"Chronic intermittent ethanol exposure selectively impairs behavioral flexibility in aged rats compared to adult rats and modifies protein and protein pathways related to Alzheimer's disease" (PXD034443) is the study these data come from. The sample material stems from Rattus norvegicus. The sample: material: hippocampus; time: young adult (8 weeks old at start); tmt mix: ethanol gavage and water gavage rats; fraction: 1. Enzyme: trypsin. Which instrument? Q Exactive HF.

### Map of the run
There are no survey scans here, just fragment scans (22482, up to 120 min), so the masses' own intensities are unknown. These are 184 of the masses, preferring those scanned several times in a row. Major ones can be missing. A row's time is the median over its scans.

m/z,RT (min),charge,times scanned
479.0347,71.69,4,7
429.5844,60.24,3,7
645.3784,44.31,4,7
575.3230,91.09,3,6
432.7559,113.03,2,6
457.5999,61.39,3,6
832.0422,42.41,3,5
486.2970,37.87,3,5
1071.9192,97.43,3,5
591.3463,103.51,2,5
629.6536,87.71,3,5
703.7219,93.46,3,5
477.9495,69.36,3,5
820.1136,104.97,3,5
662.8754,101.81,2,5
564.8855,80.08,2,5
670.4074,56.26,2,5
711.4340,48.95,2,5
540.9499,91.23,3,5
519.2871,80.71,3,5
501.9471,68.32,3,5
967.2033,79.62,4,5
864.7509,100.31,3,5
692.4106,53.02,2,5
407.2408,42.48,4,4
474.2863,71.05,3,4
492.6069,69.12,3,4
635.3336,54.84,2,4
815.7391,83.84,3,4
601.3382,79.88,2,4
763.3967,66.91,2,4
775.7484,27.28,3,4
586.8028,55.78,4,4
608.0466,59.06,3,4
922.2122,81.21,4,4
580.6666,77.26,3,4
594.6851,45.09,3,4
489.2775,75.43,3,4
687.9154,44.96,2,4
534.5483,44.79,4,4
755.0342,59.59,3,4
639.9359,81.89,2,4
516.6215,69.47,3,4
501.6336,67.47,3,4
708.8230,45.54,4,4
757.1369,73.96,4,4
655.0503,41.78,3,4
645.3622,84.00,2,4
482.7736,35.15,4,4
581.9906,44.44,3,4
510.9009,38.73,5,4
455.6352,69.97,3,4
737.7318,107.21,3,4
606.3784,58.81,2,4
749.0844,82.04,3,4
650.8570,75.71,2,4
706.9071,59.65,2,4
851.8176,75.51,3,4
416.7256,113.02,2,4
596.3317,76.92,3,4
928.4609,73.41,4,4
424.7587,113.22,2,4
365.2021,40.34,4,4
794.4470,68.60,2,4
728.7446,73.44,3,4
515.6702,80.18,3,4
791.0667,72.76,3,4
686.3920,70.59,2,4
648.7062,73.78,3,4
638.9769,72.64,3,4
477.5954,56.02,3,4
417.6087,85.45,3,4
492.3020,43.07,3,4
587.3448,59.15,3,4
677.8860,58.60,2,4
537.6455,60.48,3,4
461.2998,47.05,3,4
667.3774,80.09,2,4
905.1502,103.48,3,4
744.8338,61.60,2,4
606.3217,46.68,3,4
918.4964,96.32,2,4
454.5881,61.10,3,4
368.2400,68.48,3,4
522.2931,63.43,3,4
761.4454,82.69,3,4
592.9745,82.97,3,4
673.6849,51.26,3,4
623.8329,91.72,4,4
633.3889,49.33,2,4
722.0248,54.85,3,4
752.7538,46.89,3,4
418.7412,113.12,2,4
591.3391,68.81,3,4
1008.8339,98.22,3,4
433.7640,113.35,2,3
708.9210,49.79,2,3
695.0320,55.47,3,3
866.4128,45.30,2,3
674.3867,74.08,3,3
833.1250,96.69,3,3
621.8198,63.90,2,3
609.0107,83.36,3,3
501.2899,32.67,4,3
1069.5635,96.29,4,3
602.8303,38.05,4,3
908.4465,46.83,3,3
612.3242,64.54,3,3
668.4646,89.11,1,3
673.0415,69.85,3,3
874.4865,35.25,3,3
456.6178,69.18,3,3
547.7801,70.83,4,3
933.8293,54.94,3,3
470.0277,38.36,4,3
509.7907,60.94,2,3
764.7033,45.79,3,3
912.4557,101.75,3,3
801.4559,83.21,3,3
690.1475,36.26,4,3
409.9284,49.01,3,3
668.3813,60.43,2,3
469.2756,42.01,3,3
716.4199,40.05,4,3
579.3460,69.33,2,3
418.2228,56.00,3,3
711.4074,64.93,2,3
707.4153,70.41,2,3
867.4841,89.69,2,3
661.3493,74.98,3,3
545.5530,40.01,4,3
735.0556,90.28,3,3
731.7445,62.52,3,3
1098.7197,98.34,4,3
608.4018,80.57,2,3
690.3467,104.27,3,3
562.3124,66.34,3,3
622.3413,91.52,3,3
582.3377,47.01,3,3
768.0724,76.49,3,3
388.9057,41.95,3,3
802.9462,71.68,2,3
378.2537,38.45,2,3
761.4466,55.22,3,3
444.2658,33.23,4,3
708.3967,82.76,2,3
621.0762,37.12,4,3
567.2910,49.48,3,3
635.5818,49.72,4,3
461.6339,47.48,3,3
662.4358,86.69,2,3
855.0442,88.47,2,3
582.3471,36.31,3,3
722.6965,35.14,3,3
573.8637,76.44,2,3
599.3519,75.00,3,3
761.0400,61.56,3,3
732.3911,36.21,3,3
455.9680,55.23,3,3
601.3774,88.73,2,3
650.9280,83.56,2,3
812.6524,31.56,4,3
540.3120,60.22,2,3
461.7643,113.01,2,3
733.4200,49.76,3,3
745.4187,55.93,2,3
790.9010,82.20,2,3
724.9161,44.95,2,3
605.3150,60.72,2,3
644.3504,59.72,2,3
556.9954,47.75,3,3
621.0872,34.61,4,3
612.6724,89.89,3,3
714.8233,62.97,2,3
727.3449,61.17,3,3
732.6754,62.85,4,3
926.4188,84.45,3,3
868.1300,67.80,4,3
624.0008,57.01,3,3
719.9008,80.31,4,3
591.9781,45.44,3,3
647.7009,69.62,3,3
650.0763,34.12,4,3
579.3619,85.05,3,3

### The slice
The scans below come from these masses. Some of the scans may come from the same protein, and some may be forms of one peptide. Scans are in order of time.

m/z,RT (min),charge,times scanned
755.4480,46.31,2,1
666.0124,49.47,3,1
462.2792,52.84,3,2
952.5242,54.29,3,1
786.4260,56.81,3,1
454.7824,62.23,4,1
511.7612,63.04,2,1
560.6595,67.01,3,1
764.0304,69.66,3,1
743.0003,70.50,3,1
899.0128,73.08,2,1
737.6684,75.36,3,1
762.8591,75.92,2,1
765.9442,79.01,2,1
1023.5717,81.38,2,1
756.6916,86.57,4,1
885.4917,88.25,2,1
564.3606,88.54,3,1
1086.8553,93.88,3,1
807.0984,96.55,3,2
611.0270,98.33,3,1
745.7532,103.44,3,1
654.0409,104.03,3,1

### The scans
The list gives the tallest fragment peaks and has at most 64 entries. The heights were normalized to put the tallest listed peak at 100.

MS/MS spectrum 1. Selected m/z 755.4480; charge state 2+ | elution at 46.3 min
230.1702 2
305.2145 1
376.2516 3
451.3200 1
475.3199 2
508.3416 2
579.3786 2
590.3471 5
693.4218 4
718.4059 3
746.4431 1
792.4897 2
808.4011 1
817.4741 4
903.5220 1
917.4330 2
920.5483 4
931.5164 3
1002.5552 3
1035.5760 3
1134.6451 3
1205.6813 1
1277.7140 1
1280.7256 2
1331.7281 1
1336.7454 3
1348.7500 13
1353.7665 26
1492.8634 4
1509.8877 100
Fragment assignments: 305.21 whole tag; 376.25 b1; 451.32 y1; 475.32 b2; 508.34 y2; 579.38 y3; 590.35 b3; 693.42 y4; 718.41 b4; 746.44 precursor-H2O++; 792.49 y5; 817.47 b5; 903.52 y6-NH3; 920.55 y6; 931.52 b6; 1002.56 b7; 1035.58 y7; 1134.65 y8; 1509.89 precursor
ID: [+304.2071]-AVDQVNAGK[+304.2071]
Probability: 99%

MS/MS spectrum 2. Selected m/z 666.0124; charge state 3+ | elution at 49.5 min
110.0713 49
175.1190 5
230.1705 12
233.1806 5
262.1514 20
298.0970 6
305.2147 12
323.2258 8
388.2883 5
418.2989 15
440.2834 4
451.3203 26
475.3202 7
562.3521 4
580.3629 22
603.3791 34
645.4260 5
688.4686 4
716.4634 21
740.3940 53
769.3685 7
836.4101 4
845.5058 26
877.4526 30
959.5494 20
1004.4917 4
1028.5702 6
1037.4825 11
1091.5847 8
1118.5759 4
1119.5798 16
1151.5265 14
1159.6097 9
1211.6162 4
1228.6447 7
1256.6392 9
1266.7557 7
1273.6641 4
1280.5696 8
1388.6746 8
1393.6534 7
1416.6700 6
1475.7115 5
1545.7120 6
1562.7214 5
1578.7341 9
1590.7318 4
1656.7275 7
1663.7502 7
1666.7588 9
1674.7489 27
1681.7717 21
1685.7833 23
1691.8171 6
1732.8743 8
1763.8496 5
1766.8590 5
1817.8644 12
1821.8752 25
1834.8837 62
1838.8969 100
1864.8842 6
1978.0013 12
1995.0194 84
Fragment assignments: 110.07 H immonium; 305.21 whole tag; 418.30 b1; 451.32 y1; 475.32 b2; 562.35 y2-H2O; 580.36 y2; 603.38 b3; 688.47 a4; 716.46 b4; 740.39 y3; 845.51 b5; 877.45 y4; 959.55 b6; 1037.48 y5; 1091.58 a7; 1119.58 b7; 1151.53 y6; 1228.64 a8; 1256.64 b8; 1280.57 y7; 1388.67 a9; 1393.65 y8; 1416.67 b9; 1545.71 b10; 1578.73 y10
ID: [+304.2071]-LGQLENC[+57.0215]HC[+57.0215]EK[+304.2071]
Probability: 99%

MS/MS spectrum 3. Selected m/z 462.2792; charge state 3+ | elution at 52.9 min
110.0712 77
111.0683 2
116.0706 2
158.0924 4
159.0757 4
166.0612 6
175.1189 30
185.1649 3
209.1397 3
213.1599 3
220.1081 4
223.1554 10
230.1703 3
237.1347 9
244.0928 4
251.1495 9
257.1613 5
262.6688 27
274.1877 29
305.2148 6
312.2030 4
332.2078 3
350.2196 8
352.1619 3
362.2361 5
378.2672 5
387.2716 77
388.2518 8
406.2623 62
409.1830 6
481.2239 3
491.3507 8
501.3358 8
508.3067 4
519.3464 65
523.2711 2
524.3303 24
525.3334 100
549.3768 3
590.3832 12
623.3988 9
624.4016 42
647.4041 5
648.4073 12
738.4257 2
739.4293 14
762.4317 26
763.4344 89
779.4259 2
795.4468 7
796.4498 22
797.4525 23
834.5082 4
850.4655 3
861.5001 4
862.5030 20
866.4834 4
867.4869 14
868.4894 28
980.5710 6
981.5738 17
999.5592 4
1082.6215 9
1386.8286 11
Fragment assignments: 110.07 H immonium; 158.09 y1-NH3; 175.12 y1; 185.16 int(IV-CO); 209.14 int(VH-CO); 213.16 int(IV); 223.16 int(HI-CO); 237.13 int(VH); 244.09 int(AGD); 251.15 int(HI); 257.16 y2-NH3; 262.67 y4++; 274.19 y2; 305.21 whole tag; 312.20 y5++; 350.22 int(VHI); 352.16 int(DVH); 378.27 a1; 387.27 y3; 406.26 b1; 409.18 int(GDVH); 491.35 a2; 501.34 b2-H2O; 519.35 b2; 524.33 y4; 590.38 b3; 623.40 y5; 647.40 b4; 738.43 y6; 762.43 b5; 795.45 y7; 861.50 b6; 866.48 y8
ID: [+304.2071]-TLAGDVHIVR
Probability: 99%

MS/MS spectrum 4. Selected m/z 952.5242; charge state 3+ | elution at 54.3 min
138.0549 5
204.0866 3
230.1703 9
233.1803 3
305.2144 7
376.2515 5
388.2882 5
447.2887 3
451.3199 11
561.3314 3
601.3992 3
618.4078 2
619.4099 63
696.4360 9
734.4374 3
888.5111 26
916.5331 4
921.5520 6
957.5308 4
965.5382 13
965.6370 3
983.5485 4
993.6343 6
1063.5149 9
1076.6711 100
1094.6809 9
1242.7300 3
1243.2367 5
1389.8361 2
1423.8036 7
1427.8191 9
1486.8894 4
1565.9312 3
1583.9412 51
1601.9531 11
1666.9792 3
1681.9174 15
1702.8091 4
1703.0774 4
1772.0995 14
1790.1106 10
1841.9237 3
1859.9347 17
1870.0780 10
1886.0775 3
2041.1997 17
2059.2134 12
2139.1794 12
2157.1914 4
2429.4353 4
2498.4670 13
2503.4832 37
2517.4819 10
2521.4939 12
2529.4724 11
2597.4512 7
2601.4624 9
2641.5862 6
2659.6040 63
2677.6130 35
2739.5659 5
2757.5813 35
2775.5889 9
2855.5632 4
Fragment assignments: 305.21 whole tag; 376.25 b1; 447.29 b2; 451.32 y1; 561.33 b3; 601.40 y3-H2O; 619.41 y3; 734.44 y4; 888.51 y6; 957.53 y7-H3PO4; 965.64 a4; 993.63 b4; 1076.67 b5-H3PO4; 1389.84 y8-H3PO4; 1486.89 y9-H3PO4; 1583.94 y10-H3PO4; 1681.92 y10; 1703.08 b8-H3PO4; 1870.08 b9-H3PO4; 2139.18 b12-H3PO4; 2855.56 precursor
ID: [+304.2071]-AANK[+304.2071]T[+79.9663]PPK[+304.2071]S[+79.9663]PGDPAK[+304.2071]
Probability: 99%

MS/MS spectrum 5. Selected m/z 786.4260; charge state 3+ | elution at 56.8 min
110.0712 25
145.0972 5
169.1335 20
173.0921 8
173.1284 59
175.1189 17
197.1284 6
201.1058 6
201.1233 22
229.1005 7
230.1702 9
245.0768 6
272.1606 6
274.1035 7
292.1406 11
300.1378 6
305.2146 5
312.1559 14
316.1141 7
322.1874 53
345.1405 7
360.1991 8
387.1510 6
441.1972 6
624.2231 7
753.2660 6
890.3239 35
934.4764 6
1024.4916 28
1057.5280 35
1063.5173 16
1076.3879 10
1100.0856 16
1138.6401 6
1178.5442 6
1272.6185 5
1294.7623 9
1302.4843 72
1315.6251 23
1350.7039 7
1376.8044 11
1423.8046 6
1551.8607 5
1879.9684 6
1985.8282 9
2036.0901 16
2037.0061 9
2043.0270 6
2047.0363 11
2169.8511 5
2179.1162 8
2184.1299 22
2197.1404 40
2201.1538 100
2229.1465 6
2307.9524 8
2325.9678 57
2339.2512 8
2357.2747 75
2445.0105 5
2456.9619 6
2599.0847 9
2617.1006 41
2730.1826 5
Fragment assignments: 175.12 y1; 305.21 whole tag; 322.19 y2; 934.48 y7; 1063.52 y8; 1178.54 y9; 1294.76 b6; 1423.80 b7; 1551.86 b8; 2036.09 b12; 2357.27 precursor
ID: [+304.2071]-SLQNK[+304.2071]DEQQQLDFR
Probability: 90%

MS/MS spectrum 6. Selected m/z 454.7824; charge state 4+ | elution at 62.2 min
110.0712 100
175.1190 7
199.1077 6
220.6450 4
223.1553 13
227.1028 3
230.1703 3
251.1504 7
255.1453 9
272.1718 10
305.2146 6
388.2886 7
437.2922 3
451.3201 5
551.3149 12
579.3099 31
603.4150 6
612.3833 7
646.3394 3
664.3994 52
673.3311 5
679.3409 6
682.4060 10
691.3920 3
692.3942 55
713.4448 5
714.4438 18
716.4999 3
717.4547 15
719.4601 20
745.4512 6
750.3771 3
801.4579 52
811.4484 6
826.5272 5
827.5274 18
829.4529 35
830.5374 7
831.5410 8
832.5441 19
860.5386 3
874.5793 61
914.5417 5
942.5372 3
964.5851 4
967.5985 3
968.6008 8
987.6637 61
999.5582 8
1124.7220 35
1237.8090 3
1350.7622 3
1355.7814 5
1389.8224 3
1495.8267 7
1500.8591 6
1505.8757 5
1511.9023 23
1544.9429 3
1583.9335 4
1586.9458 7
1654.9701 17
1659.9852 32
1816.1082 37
Fragment assignments: 110.07 H immonium; 175.12 y1; 223.16 int(LH-CO); 251.15 int(LH); 255.15 y2-NH3; 272.17 y2; 305.21 whole tag; 551.31 a2; 579.31 b2; 603.42 int(GLK[+304.2071]); 664.40 a3; 692.39 b3; 716.50 int(IGLK[+304.2071]); 801.46 a4; 811.45 b4-H2O; 829.45 b4; 874.58 y5; 914.54 a5; 942.54 b5; 987.66 y6; 999.56 b6; 1124.72 y7; 1237.81 y8; 1544.94 b8; 1816.11 precursor
ID: [+304.2071]-Q[-17.0265]YLHIGLK[+304.2071]PR
Probability: 75%

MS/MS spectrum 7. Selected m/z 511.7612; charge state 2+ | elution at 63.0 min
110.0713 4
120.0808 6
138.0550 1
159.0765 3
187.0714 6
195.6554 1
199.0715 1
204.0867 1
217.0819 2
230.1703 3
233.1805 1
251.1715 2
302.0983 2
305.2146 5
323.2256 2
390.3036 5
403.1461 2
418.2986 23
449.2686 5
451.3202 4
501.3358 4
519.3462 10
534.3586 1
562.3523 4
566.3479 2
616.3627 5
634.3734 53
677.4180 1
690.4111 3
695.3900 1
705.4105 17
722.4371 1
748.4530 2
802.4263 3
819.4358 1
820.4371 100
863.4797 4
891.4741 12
Fragment assignments: no ion series assigned
ID: unidentified

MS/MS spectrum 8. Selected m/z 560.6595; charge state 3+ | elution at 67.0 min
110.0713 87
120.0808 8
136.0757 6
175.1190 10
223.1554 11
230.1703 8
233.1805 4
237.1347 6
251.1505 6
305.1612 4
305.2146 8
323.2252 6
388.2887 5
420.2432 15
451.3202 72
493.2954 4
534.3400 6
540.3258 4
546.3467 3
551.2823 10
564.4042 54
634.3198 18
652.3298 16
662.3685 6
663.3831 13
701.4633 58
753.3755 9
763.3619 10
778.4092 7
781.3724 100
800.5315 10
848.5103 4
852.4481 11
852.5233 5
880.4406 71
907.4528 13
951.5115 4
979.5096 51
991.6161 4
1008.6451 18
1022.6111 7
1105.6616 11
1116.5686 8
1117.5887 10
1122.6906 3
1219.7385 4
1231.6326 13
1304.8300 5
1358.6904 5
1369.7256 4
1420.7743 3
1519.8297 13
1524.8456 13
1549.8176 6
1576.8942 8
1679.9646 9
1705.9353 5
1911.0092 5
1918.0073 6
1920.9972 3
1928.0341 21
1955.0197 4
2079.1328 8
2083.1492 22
Fragment assignments: 110.07 H immonium; 223.16 int(HI-CO); 237.13 int(VH); 251.15 int(HI); 305.21 whole tag; 420.24 b1; 451.32 y1; 551.28 b2; 564.40 y2; 634.32 b3-H2O; 652.33 b3; 701.46 y3; 753.38 a4; 763.36 b4-H2O; 781.37 b4; 800.53 y4; 852.45 a5; 880.44 b5; 951.51 a6; 979.51 b6; 1116.57 b7; 1679.96 precursor
ID: [+304.2071]-DMTEVVHIK[+304.2071]
Probability: 99%

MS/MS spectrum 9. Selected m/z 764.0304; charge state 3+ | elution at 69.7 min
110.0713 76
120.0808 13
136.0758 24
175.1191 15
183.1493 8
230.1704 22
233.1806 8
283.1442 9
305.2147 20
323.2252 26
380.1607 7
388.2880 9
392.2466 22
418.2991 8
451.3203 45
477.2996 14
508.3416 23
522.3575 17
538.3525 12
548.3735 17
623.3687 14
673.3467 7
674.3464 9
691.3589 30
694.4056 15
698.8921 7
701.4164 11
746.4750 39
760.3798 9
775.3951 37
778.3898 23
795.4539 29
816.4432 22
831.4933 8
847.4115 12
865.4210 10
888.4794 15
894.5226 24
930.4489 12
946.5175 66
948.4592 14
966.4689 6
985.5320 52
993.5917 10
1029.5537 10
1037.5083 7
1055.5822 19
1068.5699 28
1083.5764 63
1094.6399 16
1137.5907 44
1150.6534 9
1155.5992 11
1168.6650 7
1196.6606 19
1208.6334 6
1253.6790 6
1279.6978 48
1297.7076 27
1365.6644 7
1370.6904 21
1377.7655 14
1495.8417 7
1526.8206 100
Fragment assignments: 175.12 y1; 305.21 whole tag; 392.25 b1; 673.35 b4-H2O; 674.35 y5; 691.36 b4; 760.38 b5-H2O; 775.40 y6; 778.39 b5; 847.41 b6-H2O; 865.42 b6; 888.48 y7; 948.46 b7-H2O; 966.47 b7; 985.53 y8; 1037.51 b8; 1068.57 y9-H3PO4; 1155.60 y10-H3PO4
ID: [+304.2071]-SPSDSSTAST[+79.9663]PITEQIER
Probability: 90%
Competing matches: [+304.2071]-SPSDSSTAS[+79.9663]TPITEQIER 10%

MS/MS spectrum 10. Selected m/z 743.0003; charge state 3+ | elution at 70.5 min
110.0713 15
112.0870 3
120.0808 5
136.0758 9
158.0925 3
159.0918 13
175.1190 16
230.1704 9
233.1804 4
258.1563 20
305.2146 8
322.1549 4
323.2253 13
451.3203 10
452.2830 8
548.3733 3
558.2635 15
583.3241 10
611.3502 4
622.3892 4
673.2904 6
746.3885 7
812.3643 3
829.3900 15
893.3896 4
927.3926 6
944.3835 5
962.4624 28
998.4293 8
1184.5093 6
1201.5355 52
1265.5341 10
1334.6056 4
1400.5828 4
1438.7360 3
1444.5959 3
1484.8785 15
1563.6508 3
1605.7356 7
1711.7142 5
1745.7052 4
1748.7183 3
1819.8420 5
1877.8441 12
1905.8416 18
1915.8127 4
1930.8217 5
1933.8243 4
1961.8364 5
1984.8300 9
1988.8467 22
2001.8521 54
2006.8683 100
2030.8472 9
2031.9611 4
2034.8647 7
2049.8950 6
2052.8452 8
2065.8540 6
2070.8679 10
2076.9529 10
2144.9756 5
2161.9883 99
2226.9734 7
Fragment assignments: 112.09 R-NH3 immonium; 120.08 F immonium; 136.08 Y immonium; 158.09 y1-NH3; 159.09 W immonium; 175.12 y1; 258.16 y2-CH4SO; 305.21 whole tag; 322.15 y2; 452.28 b1; 558.26 y5-CH4SO; 583.32 b2; 673.29 y6-CH4SO; 746.39 b3; 829.39 y7-CH4SO; 893.39 y7; 962.46 b5; 1201.54 y10-CH4SO; 1265.53 y10; 1334.61 b8; 1605.74 b10; 1711.71 y14-CH4SO; 1877.84 a13; 1905.84 b13; 2034.86 b14-H2O
ID: [+304.2071]-FMYTDWADRDNGEM[+15.9949]R
Probability: 99%

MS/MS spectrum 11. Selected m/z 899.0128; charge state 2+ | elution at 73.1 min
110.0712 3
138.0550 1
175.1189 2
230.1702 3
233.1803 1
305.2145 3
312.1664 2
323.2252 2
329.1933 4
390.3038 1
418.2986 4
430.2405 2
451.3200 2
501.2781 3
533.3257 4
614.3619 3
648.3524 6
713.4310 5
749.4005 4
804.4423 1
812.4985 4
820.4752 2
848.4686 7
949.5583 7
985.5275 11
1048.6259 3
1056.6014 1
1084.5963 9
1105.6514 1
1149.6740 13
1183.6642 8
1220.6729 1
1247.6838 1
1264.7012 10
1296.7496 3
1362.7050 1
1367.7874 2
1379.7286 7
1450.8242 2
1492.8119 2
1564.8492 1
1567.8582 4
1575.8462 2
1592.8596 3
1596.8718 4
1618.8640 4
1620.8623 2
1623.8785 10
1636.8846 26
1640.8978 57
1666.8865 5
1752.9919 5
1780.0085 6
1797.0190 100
Fragment assignments: 110.07 H immonium; 175.12 y1; 305.21 whole tag; 312.17 y3-NH3; 329.19 y3; 390.30 a1; 418.30 b1; 430.24 y4; 501.28 y5; 533.33 b2; 614.36 y6; 648.35 b3; 713.43 y7; 749.40 b4; 812.50 y8; 820.48 a5; 848.47 b5; 949.56 y9; 985.53 b6; 1048.63 y10; 1056.60 a7; 1084.60 b7; 1149.67 y11; 1183.66 b8; 1247.68 y12-NH3; 1264.70 y12; 1296.75 b9; 1362.71 y13-NH3; 1367.79 b10; 1379.73 y13; 1450.82 b11-H2O; 1797.02 precursor
ID: [+304.2071]-LDDTVHVVIATPGR
Probability: 99%

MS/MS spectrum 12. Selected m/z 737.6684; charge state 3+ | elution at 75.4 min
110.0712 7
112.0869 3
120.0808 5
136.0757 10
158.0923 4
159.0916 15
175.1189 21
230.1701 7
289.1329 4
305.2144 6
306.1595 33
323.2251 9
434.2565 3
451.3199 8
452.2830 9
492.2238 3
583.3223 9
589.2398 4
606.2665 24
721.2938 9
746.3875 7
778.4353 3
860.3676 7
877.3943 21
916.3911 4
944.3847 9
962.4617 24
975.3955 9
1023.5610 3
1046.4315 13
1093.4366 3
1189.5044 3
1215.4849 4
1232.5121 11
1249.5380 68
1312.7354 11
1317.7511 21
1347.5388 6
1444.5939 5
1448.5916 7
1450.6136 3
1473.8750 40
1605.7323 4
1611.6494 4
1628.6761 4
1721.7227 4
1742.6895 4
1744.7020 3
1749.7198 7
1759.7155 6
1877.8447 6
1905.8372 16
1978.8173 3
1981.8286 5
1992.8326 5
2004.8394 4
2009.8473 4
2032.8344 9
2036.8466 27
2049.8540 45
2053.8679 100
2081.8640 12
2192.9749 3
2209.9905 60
Against scan 10, this peptide measures about 16.00 Da lighter. Recurring here: scan 10's b1, b2, b3, b5, b10, b13 and y1. Shifted by that mass: scan 10's y2 to 306.16, y7 to 877.39, y10 to 1249.54.
Fragment assignments: 112.09 R-NH3 immonium; 120.08 F immonium; 136.08 Y immonium; 158.09 y1-NH3; 159.09 W immonium; 175.12 y1; 289.13 y2-NH3; 305.21 whole tag; 306.16 y2; 452.28 b1; 492.22 y4; 583.32 b2; 589.24 y5-NH3; 606.27 y5; 721.29 y6; 746.39 b3; 860.37 y7-NH3; 877.39 y7; 962.46 b5; 975.40 y8-NH3; 1046.43 y9-NH3; 1232.51 y10-NH3; 1249.54 y10; 1347.54 y11-NH3; 1448.59 y12-NH3; 1605.73 b10; 1611.65 y13-NH3; 1628.68 y13; 1742.69 y14-NH3; 1759.72 y14; 1877.84 a13; 1905.84 b13
ID: [+304.2071]-FMYTDWADRDNGEMR
Probability: 99%

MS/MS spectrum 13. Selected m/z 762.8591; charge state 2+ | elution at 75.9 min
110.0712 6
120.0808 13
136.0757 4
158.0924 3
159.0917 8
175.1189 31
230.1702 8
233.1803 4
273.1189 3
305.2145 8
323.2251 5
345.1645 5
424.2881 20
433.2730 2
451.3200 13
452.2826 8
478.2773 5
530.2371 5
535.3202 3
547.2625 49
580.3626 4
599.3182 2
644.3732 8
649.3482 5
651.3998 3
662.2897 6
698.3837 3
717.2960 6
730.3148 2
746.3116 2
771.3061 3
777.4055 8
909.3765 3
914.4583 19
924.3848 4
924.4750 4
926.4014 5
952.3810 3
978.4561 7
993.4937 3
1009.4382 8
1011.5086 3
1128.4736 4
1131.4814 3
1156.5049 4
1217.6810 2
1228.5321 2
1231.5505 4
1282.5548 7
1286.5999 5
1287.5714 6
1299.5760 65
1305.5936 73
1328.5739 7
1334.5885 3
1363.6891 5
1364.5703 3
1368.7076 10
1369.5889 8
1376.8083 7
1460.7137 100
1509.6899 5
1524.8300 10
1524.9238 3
Fragment assignments: 120.08 F immonium; 136.08 Y immonium; 158.09 y1-NH3; 159.09 W immonium; 175.12 y1; 273.12 y2-NH3; 305.21 whole tag; 424.29 a1; 452.28 b1; 530.24 y4-NH3; 535.32 b2-CH4SO; 547.26 y4; 599.32 b2; 662.29 y5; 698.38 b3-CH4SO; 746.31 y6-NH3; 909.38 y7-NH3; 914.46 b5-CH4SO; 926.40 y7; 978.46 b5; 1009.44 y8-CH4SO; 1286.60 b8-CH4SO
ID: [+304.2071]-FM[+15.9949]YTDWADR
Probability: 99%

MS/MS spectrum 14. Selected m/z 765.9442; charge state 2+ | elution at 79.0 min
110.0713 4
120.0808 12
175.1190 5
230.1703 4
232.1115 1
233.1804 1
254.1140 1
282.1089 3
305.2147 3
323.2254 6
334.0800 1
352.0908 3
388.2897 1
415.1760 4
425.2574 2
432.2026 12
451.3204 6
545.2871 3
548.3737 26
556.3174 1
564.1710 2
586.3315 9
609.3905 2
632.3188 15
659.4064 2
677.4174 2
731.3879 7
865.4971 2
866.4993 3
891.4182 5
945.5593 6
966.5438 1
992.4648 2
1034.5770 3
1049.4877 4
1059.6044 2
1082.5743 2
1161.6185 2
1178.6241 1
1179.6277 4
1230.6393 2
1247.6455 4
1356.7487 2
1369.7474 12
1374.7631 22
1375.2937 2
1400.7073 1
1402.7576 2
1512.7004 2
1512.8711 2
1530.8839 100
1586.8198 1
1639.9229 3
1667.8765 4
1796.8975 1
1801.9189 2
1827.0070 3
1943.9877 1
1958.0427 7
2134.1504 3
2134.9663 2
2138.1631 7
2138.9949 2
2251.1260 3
Fragment assignments: 175.12 y1; 305.21 whole tag; 586.33 y5; 945.56 b6; 1059.60 b7; 1530.88 precursor
ID: [+304.2071]-GLLLEDNPSIR
Probability: 90%

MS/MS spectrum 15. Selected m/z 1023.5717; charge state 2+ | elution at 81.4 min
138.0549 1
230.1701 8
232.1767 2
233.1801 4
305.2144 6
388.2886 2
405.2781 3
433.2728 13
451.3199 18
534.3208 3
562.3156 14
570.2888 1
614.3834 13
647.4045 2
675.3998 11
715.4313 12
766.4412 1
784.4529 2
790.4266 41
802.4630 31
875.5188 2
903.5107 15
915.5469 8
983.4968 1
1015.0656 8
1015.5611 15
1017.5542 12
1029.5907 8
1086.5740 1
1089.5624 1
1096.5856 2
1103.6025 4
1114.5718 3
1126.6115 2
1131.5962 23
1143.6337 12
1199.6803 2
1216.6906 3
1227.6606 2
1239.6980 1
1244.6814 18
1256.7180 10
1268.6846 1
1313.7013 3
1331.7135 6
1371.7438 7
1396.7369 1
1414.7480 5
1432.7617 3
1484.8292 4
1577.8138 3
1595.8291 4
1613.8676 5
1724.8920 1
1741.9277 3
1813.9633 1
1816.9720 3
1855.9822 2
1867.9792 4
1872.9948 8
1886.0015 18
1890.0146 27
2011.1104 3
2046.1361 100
Fragment assignments: 305.21 whole tag; 405.28 a1; 433.27 b1; 451.32 y1; 534.32 a2; 562.32 b2; 614.38 y2; 647.40 a3; 675.40 b3; 715.43 y3; 784.45 y4-H2O; 790.43 b4; 802.46 y4; 875.52 a5; 903.51 b5; 915.55 y5; 1015.07 precursor-NH3++; 1015.56 precursor-NH3++ isotope; 1017.55 b6; 1029.59 y6; 1103.60 a7; 1114.57 b7-NH3; 1126.61 y7-NH3; 1131.60 b7; 1143.63 y7; 1216.69 a8; 1227.66 b8-NH3; 1239.70 y8-NH3; 1244.68 b8; 1256.72 y8; 1313.70 b9-H2O; 1331.71 b9; 1371.74 y9; 1414.75 b10-H2O; 1432.76 b10; 1484.83 y10; 1577.81 b11-H2O; 1595.83 b11; 1613.87 y11; 2046.14 precursor
ID: [+304.2071]-QELDINNISTYK[+304.2071]
Probability: 99%

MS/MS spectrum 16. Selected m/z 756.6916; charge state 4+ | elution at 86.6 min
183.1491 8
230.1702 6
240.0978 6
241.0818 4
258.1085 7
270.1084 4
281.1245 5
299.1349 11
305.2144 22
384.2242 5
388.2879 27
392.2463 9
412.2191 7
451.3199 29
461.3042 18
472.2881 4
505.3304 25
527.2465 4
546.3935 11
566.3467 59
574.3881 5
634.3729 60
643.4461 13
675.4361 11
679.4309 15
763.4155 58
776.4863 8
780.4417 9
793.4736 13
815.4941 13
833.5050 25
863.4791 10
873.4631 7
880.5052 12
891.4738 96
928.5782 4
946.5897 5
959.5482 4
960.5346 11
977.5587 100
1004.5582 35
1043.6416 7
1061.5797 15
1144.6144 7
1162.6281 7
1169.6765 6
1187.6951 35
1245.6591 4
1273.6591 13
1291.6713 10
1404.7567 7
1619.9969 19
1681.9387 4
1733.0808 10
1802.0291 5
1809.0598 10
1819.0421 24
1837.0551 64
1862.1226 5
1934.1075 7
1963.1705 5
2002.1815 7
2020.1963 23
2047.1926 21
Fragment assignments: 240.10 int(EQ-H2O); 258.11 int(EQ); 281.12 int(PSN-H2O); 299.13 int(PSN); 305.21 whole tag; 392.25 b1; 412.22 int(IPSN); 451.32 y1; 505.33 b2; 527.25 int(PSNID); 546.39 int(IK[+304.2071]); 566.35 y2; 634.37 b3; 643.45 int(IK[+304.2071]P); 675.44 int(EIK[+304.2071]); 679.43 y3; 763.42 b4; 776.49 int(TEIK[+304.2071]); 793.47 y4; 863.48 y5-NH3; 873.46 b5-H2O; 880.51 y5; 891.47 b5; 959.55 y6-H2O; 960.53 y6-NH3; 977.56 y6; 1004.56 b6; 1061.58 b7; 1144.61 b8-H2O; 1162.63 b8; 1169.68 y8-H2O; 1187.70 y8; 1273.66 b9-H2O; 1291.67 b9; 1404.76 b10; 1620.00 y9; 1733.08 y10; 1809.06 a11; 1819.04 b11-H2O; 1837.06 b11; 1862.12 y11; 1934.11 b12; 1963.17 y12; 2002.18 y13-H2O; 2020.20 y13; 2047.19 b13
ID: [+304.2071]-SIEEQLGTEIK[+304.2071]PIPSNIDK[+304.2071]
Probability: 99%

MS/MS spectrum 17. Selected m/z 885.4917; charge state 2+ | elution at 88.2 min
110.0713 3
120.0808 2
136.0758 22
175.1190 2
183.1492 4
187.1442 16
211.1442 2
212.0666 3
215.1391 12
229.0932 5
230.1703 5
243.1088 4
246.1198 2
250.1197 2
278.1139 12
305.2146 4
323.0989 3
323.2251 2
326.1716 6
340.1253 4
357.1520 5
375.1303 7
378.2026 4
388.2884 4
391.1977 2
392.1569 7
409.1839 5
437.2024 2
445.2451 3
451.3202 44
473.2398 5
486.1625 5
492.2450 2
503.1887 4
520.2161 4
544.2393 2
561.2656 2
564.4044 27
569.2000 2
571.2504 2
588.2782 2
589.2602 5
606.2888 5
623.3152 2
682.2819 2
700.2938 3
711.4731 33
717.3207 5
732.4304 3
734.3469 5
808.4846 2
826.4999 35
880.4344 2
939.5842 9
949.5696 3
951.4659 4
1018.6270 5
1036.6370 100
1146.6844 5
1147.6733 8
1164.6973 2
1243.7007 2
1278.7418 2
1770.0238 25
Fragment assignments: 120.08 F immonium; 136.08 Y immonium; 183.15 int(PI-CO); 187.14 a2; 211.14 int(PI); 215.14 b2; 229.09 int(NN); 243.11 int(NQ); 250.12 int(YN-CO); 278.11 int(YN); 305.21 whole tag; 326.17 int(PID); 357.15 int(NNQ); 378.20 b3; 391.20 int(LYN); 392.16 int(YNN); 451.32 y1; 473.24 int(PIDF); 492.25 b4; 520.22 int(YNNQ); 564.40 y2; 588.28 b5-H2O; 589.26 b5-NH3; 606.29 b5; 711.47 y3; 717.32 b6-NH3; 734.35 b6; 808.48 y4-H2O; 826.50 y4; 939.58 y5; 1018.63 y6-H2O; 1036.64 y6; 1146.68 y7-H2O; 1147.67 y7-NH3; 1164.70 y7; 1278.74 y8
ID: TLYNNQPIDFLK[+304.2071]
Probability: 99%

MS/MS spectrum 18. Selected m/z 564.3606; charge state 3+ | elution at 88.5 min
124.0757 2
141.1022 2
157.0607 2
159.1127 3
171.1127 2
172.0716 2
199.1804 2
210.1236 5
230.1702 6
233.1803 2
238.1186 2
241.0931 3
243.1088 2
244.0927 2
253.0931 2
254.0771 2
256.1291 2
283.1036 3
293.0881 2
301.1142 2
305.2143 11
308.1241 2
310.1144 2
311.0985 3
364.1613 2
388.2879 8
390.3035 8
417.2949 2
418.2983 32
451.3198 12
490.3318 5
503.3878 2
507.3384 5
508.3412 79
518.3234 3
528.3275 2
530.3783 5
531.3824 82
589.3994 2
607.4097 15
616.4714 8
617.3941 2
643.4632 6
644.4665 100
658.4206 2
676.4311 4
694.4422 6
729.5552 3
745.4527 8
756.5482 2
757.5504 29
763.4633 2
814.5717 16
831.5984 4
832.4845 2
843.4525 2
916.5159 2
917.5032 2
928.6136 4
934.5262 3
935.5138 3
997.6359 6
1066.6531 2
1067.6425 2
Fragment assignments: 157.06 int(S[-18.0106]S); 171.11 int(IG); 172.07 int(GN); 238.12 int(S[-18.0106]SV-H2O); 241.09 int(GNS[-18.0106]); 256.13 int(S[-18.0106]SV); 305.21 whole tag; 390.30 a1; 418.30 b1; 451.32 y1; 490.33 y2-H2O; 503.39 a2; 508.34 y2; 531.38 b2; 589.40 y3-H2O; 607.41 y3; 616.47 a3; 644.47 b3; 676.43 y4-H2O; 694.44 y4; 729.56 a4; 745.45 y5-H2O; 757.55 b4; 763.46 y5; 814.57 b5; 916.52 y7-H2O; 917.50 y7-NH3; 928.61 b6; 934.53 y7; 997.64 b7; 1066.65 b8-H2O; 1067.64 b8-NH3
ID: [+304.2071]-ILIIGNS[-18.0106]SVGK[+304.2071]
Probability: 30%
Competing matches: [+304.2071]-LLIIGNS[-18.0106]SVGK[+304.2071] 30%; [+304.2071]-LLLIGNS[-18.0106]SVGK[+304.2071] 15%; [+304.2071]-ILIIGNSS[-18.0106]VGK[+304.2071] 10%

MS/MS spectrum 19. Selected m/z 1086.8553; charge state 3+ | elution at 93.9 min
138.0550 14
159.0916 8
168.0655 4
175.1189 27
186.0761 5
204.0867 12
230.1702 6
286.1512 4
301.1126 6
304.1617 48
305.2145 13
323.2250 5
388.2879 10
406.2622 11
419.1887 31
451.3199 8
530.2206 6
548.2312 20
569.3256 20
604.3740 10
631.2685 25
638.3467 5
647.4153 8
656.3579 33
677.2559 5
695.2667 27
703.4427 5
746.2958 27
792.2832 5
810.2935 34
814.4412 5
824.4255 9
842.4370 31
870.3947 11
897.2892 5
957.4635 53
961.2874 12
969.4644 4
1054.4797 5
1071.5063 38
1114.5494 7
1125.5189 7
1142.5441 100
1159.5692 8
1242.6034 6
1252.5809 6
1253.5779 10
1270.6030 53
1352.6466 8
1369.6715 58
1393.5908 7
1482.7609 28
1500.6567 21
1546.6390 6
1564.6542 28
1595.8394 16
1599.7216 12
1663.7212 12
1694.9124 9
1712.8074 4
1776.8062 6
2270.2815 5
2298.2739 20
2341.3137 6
Fragment assignments: 159.09 W immonium; 175.12 y1; 286.15 y2-H2O; 301.11 int(DNA); 304.16 y2; 305.21 whole tag; 406.26 b1; 419.19 y3; 530.22 y4-H2O; 548.23 y4; 569.33 b2; 604.37 int(GNK[+304.2071]); 631.27 y5-CH4SO; 638.35 b3-H2O; 656.36 b3; 677.26 y5-H2O; 695.27 y5; 703.44 int(VGNK[+304.2071]); 746.30 y6-CH4SO; 792.28 y6-H2O; 810.29 y6; 814.44 a4; 824.43 b4-H2O; 842.44 b4; 897.29 y7-CH4SO; 957.46 b5; 961.29 y7; 1054.48 b6-NH3; 1071.51 b6; 1114.55 a7; 1125.52 b7-NH3; 1142.54 b7; 1242.60 a8; 1252.58 b8-H2O; 1253.58 b8-NH3; 1270.60 b8; 1352.65 b9-NH3; 1369.67 b9; 1393.59 y8; 1482.76 b10; 1500.66 y10-CH4SO; 1546.64 y10-H2O; 1564.65 y10; 1595.84 b11; 1599.72 y11-CH4SO; 1663.72 y11; 1694.91 b12; 1712.81 y12-CH4SO; 1776.81 y12; 2270.28 a15; 2298.27 b15
ID: [+304.2071]-TYSWDNAQVLLVGNK[+304.2071]C[+47.9847]DM[+15.9949]EDER
Probability: 90%

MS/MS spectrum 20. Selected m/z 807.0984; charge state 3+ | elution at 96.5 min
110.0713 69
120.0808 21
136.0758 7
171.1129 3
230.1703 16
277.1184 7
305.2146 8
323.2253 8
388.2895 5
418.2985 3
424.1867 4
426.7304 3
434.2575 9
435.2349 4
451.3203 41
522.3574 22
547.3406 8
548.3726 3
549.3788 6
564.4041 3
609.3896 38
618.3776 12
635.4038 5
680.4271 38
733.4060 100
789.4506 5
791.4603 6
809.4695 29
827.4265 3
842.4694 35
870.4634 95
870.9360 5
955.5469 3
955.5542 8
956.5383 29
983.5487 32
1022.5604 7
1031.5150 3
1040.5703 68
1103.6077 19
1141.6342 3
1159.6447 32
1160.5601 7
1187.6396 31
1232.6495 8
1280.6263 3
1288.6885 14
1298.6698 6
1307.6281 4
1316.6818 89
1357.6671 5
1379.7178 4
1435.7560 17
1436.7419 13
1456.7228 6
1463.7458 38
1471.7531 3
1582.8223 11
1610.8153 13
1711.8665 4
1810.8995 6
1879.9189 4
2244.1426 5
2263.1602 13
Fragment assignments: 110.07 H immonium; 120.08 F immonium; 171.11 int(LG); 277.12 int(FE); 305.21 whole tag; 424.19 int(FEF); 426.73 b5-H2O++; 434.26 b1; 451.32 y1; 522.36 y2; 547.34 b2; 609.39 y3; 618.38 b3; 680.43 y4; 733.41 b4; 791.46 y5-H2O; 809.47 y5; 842.47 a5; 870.46 b5; 955.55 a6; 956.54 y6; 983.55 b6; 1022.56 b7-H2O; 1040.57 b7; 1103.61 y7; 1159.64 a8; 1187.64 b8; 1232.65 y8; 1288.69 a9; 1298.67 b9-H2O; 1316.68 b9; 1379.72 y9; 1435.76 a10; 1436.74 y10; 1463.75 b10; 1582.82 a11; 1610.82 b11; 1810.90 b13; 1879.92 b14-H2O
ID: [+304.2071]-Q[+0.9840]LADHLGFEFFEASAK[+304.2071]
Probability: 99%

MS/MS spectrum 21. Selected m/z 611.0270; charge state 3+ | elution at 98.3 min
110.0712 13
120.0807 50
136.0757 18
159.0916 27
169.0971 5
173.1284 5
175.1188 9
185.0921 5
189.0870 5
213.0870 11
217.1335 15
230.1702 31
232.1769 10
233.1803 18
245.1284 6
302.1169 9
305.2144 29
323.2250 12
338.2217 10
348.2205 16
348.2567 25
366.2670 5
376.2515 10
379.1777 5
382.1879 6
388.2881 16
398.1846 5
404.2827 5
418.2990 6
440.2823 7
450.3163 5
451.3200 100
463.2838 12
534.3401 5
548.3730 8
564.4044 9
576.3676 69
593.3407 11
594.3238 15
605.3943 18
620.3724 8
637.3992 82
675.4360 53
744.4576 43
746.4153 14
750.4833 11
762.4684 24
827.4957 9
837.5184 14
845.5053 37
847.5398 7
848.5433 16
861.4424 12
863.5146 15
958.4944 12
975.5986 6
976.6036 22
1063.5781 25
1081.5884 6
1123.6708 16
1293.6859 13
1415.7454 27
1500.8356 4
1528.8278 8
Fragment assignments: 159.09 W immonium; 189.09 int(ST); 305.21 whole tag; 348.26 a1; 376.25 b1; 451.32 y1; 463.28 b2; 548.37 a3; 576.37 b3; 620.37 y2-NH3; 637.40 y2; 675.44 b4; 744.46 b5-H2O; 750.48 y3; 762.47 b5; 837.52 y4; 845.51 b6-H2O; 863.51 b6; 1063.58 b8-H2O; 1081.59 b8
ID: [+304.2071]-ASLVSTMSLWK[+304.2071]
Probability: 99%

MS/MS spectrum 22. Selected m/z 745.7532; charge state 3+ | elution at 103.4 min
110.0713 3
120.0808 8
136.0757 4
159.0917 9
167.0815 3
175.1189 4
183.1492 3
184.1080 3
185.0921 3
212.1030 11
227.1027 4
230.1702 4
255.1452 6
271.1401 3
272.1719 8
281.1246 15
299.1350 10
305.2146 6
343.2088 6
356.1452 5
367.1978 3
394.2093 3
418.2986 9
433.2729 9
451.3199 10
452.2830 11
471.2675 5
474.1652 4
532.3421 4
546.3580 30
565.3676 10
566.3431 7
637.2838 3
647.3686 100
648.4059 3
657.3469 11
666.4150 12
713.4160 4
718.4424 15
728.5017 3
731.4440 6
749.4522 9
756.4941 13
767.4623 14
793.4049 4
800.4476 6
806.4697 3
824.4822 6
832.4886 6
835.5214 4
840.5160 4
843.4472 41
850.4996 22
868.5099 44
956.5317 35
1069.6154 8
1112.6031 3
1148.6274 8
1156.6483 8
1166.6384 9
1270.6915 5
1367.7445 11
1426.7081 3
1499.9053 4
Fragment assignments: 120.08 F immonium; 159.09 W immonium; 175.12 y1; 184.11 int(PN-CO); 212.10 int(PN); 255.15 y2-NH3; 272.17 y2; 281.12 int(PNS-H2O); 299.14 int(PNS); 305.21 whole tag; 343.21 y3; 452.28 b1; 471.27 y4; 565.37 b2; 648.41 b3-H2O; 657.35 y5; 666.42 b3; 749.45 b4-H2O; 767.46 b4; 840.52 a5; 843.45 y7; 850.50 b5-H2O; 868.51 b5; 956.53 y8; 1069.62 y9; 1148.63 b8-H2O; 1156.65 y10; 1166.64 b8; 1270.69 y11; 1367.74 y12
ID: [+304.2071]-FLTTTPNSLLVSWQAPR
Probability: 99%

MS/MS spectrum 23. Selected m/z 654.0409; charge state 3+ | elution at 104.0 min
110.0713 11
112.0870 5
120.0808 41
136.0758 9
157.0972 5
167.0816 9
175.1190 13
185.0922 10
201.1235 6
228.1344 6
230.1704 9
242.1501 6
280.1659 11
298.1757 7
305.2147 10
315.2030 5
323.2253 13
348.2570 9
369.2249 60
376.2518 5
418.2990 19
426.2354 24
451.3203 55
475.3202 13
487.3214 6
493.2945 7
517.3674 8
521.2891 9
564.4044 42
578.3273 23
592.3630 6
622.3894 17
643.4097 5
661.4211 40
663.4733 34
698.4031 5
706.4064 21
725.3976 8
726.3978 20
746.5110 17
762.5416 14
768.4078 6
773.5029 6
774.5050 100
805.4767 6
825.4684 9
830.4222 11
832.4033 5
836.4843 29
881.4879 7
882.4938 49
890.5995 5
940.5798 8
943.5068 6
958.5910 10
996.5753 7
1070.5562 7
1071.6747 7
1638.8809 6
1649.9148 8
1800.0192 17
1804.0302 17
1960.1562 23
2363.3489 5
Fragment assignments: no ion series assigned
ID: no confident match

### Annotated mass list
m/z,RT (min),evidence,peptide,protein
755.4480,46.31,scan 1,[+304.2071]-AVDQVNAGK[+304.2071],Ccdc92
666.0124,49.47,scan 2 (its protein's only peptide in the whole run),[+304.2071]-LGQLENC[+57.0215]HC[+57.0215]EK[+304.2071],Nell1 (rests on one peptide)
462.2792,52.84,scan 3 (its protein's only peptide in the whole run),[+304.2071]-TLAGDVHIVR,Vps29 (rests on one peptide)
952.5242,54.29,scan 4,[+304.2071]-AANK[+304.2071]T[+79.9663]PPK[+304.2071]S[+79.9663]PGDPAK[+304.2071],Tppp
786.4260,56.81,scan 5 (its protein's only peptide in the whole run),[+304.2071]-SLQNK[+304.2071]DEQQQLDFR,Ptk7 (rests on one peptide)
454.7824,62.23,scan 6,[+304.2071]-Q[-17.0265]YLHIGLK[+304.2071]PR (uncertain),"Nlgn2, if the peptide is right"
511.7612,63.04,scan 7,not assigned,-
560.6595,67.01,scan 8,[+304.2071]-DMTEVVHIK[+304.2071],Eml5
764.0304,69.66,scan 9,[+304.2071]-SPSDSSTAST[+79.9663]PITEQIER (site uncertain),Dbn1
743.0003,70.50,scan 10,[+304.2071]-FMYTDWADRDNGEM[+15.9949]R,Nlgn2
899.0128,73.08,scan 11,[+304.2071]-LDDTVHVVIATPGR,Ddx6
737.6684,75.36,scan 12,[+304.2071]-FMYTDWADRDNGEMR,Nlgn2
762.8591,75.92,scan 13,[+304.2071]-FM[+15.9949]YTDWADR,Nlgn2 (or a close relative)
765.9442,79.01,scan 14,[+304.2071]-GLLLEDNPSIR,Eml5
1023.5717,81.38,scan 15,[+304.2071]-QELDINNISTYK[+304.2071],Calb1
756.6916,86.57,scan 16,[+304.2071]-SIEEQLGTEIK[+304.2071]PIPSNIDK[+304.2071],Ddx6
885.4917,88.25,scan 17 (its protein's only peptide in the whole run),TLYNNQPIDFLK[+304.2071],Blmh (rests on one peptide)
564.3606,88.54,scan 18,[+304.2071]-ILIIGNS[-18.0106]SVGK[+304.2071] (site uncertain),Rab3a (or a close relative)
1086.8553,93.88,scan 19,[+304.2071]-TYSWDNAQVLLVGNK[+304.2071]C[+47.9847]DM[+15.9949]EDER,Rab3a
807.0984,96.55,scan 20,[+304.2071]-Q[+0.9840]LADHLGFEFFEASAK[+304.2071],Rab3a
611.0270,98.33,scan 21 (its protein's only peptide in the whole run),[+304.2071]-ASLVSTMSLWK[+304.2071],Abca5 (rests on one peptide)
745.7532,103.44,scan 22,[+304.2071]-FLTTTPNSLLVSWQAPR,Fn1
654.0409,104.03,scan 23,not assigned,-

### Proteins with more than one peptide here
- Scans 8 and 14: 2 peptides of Echinoderm microtubule-associated protein-like 5 (Eml5, Q6ED65). These scans cover residues 397-405 and 952-962 of its 1977 residues.
- Scans 10, 12 and 13: 2 peptides of Neuroligin-2 (Nlgn2, Q62888). These scans cover residues 433-447 of its 836 residues. 1 of the peptides could also come from a close relative. Scan 6 may belong here too.
- Scans 11 and 16: 2 peptides of Probable ATP-dependent RNA helicase DDX6 (Ddx6, D3ZD73). These scans cover residues 212-225 and 448-466 of its 483 residues.
- Scans 18, 19 and 20: 3 peptides of Ras-related protein Rab-3A (Rab3a, P63012). These scans cover residues 25-35, 122-143 and 152-167 of its 220 residues. 1 of the peptides could also come from a close relative.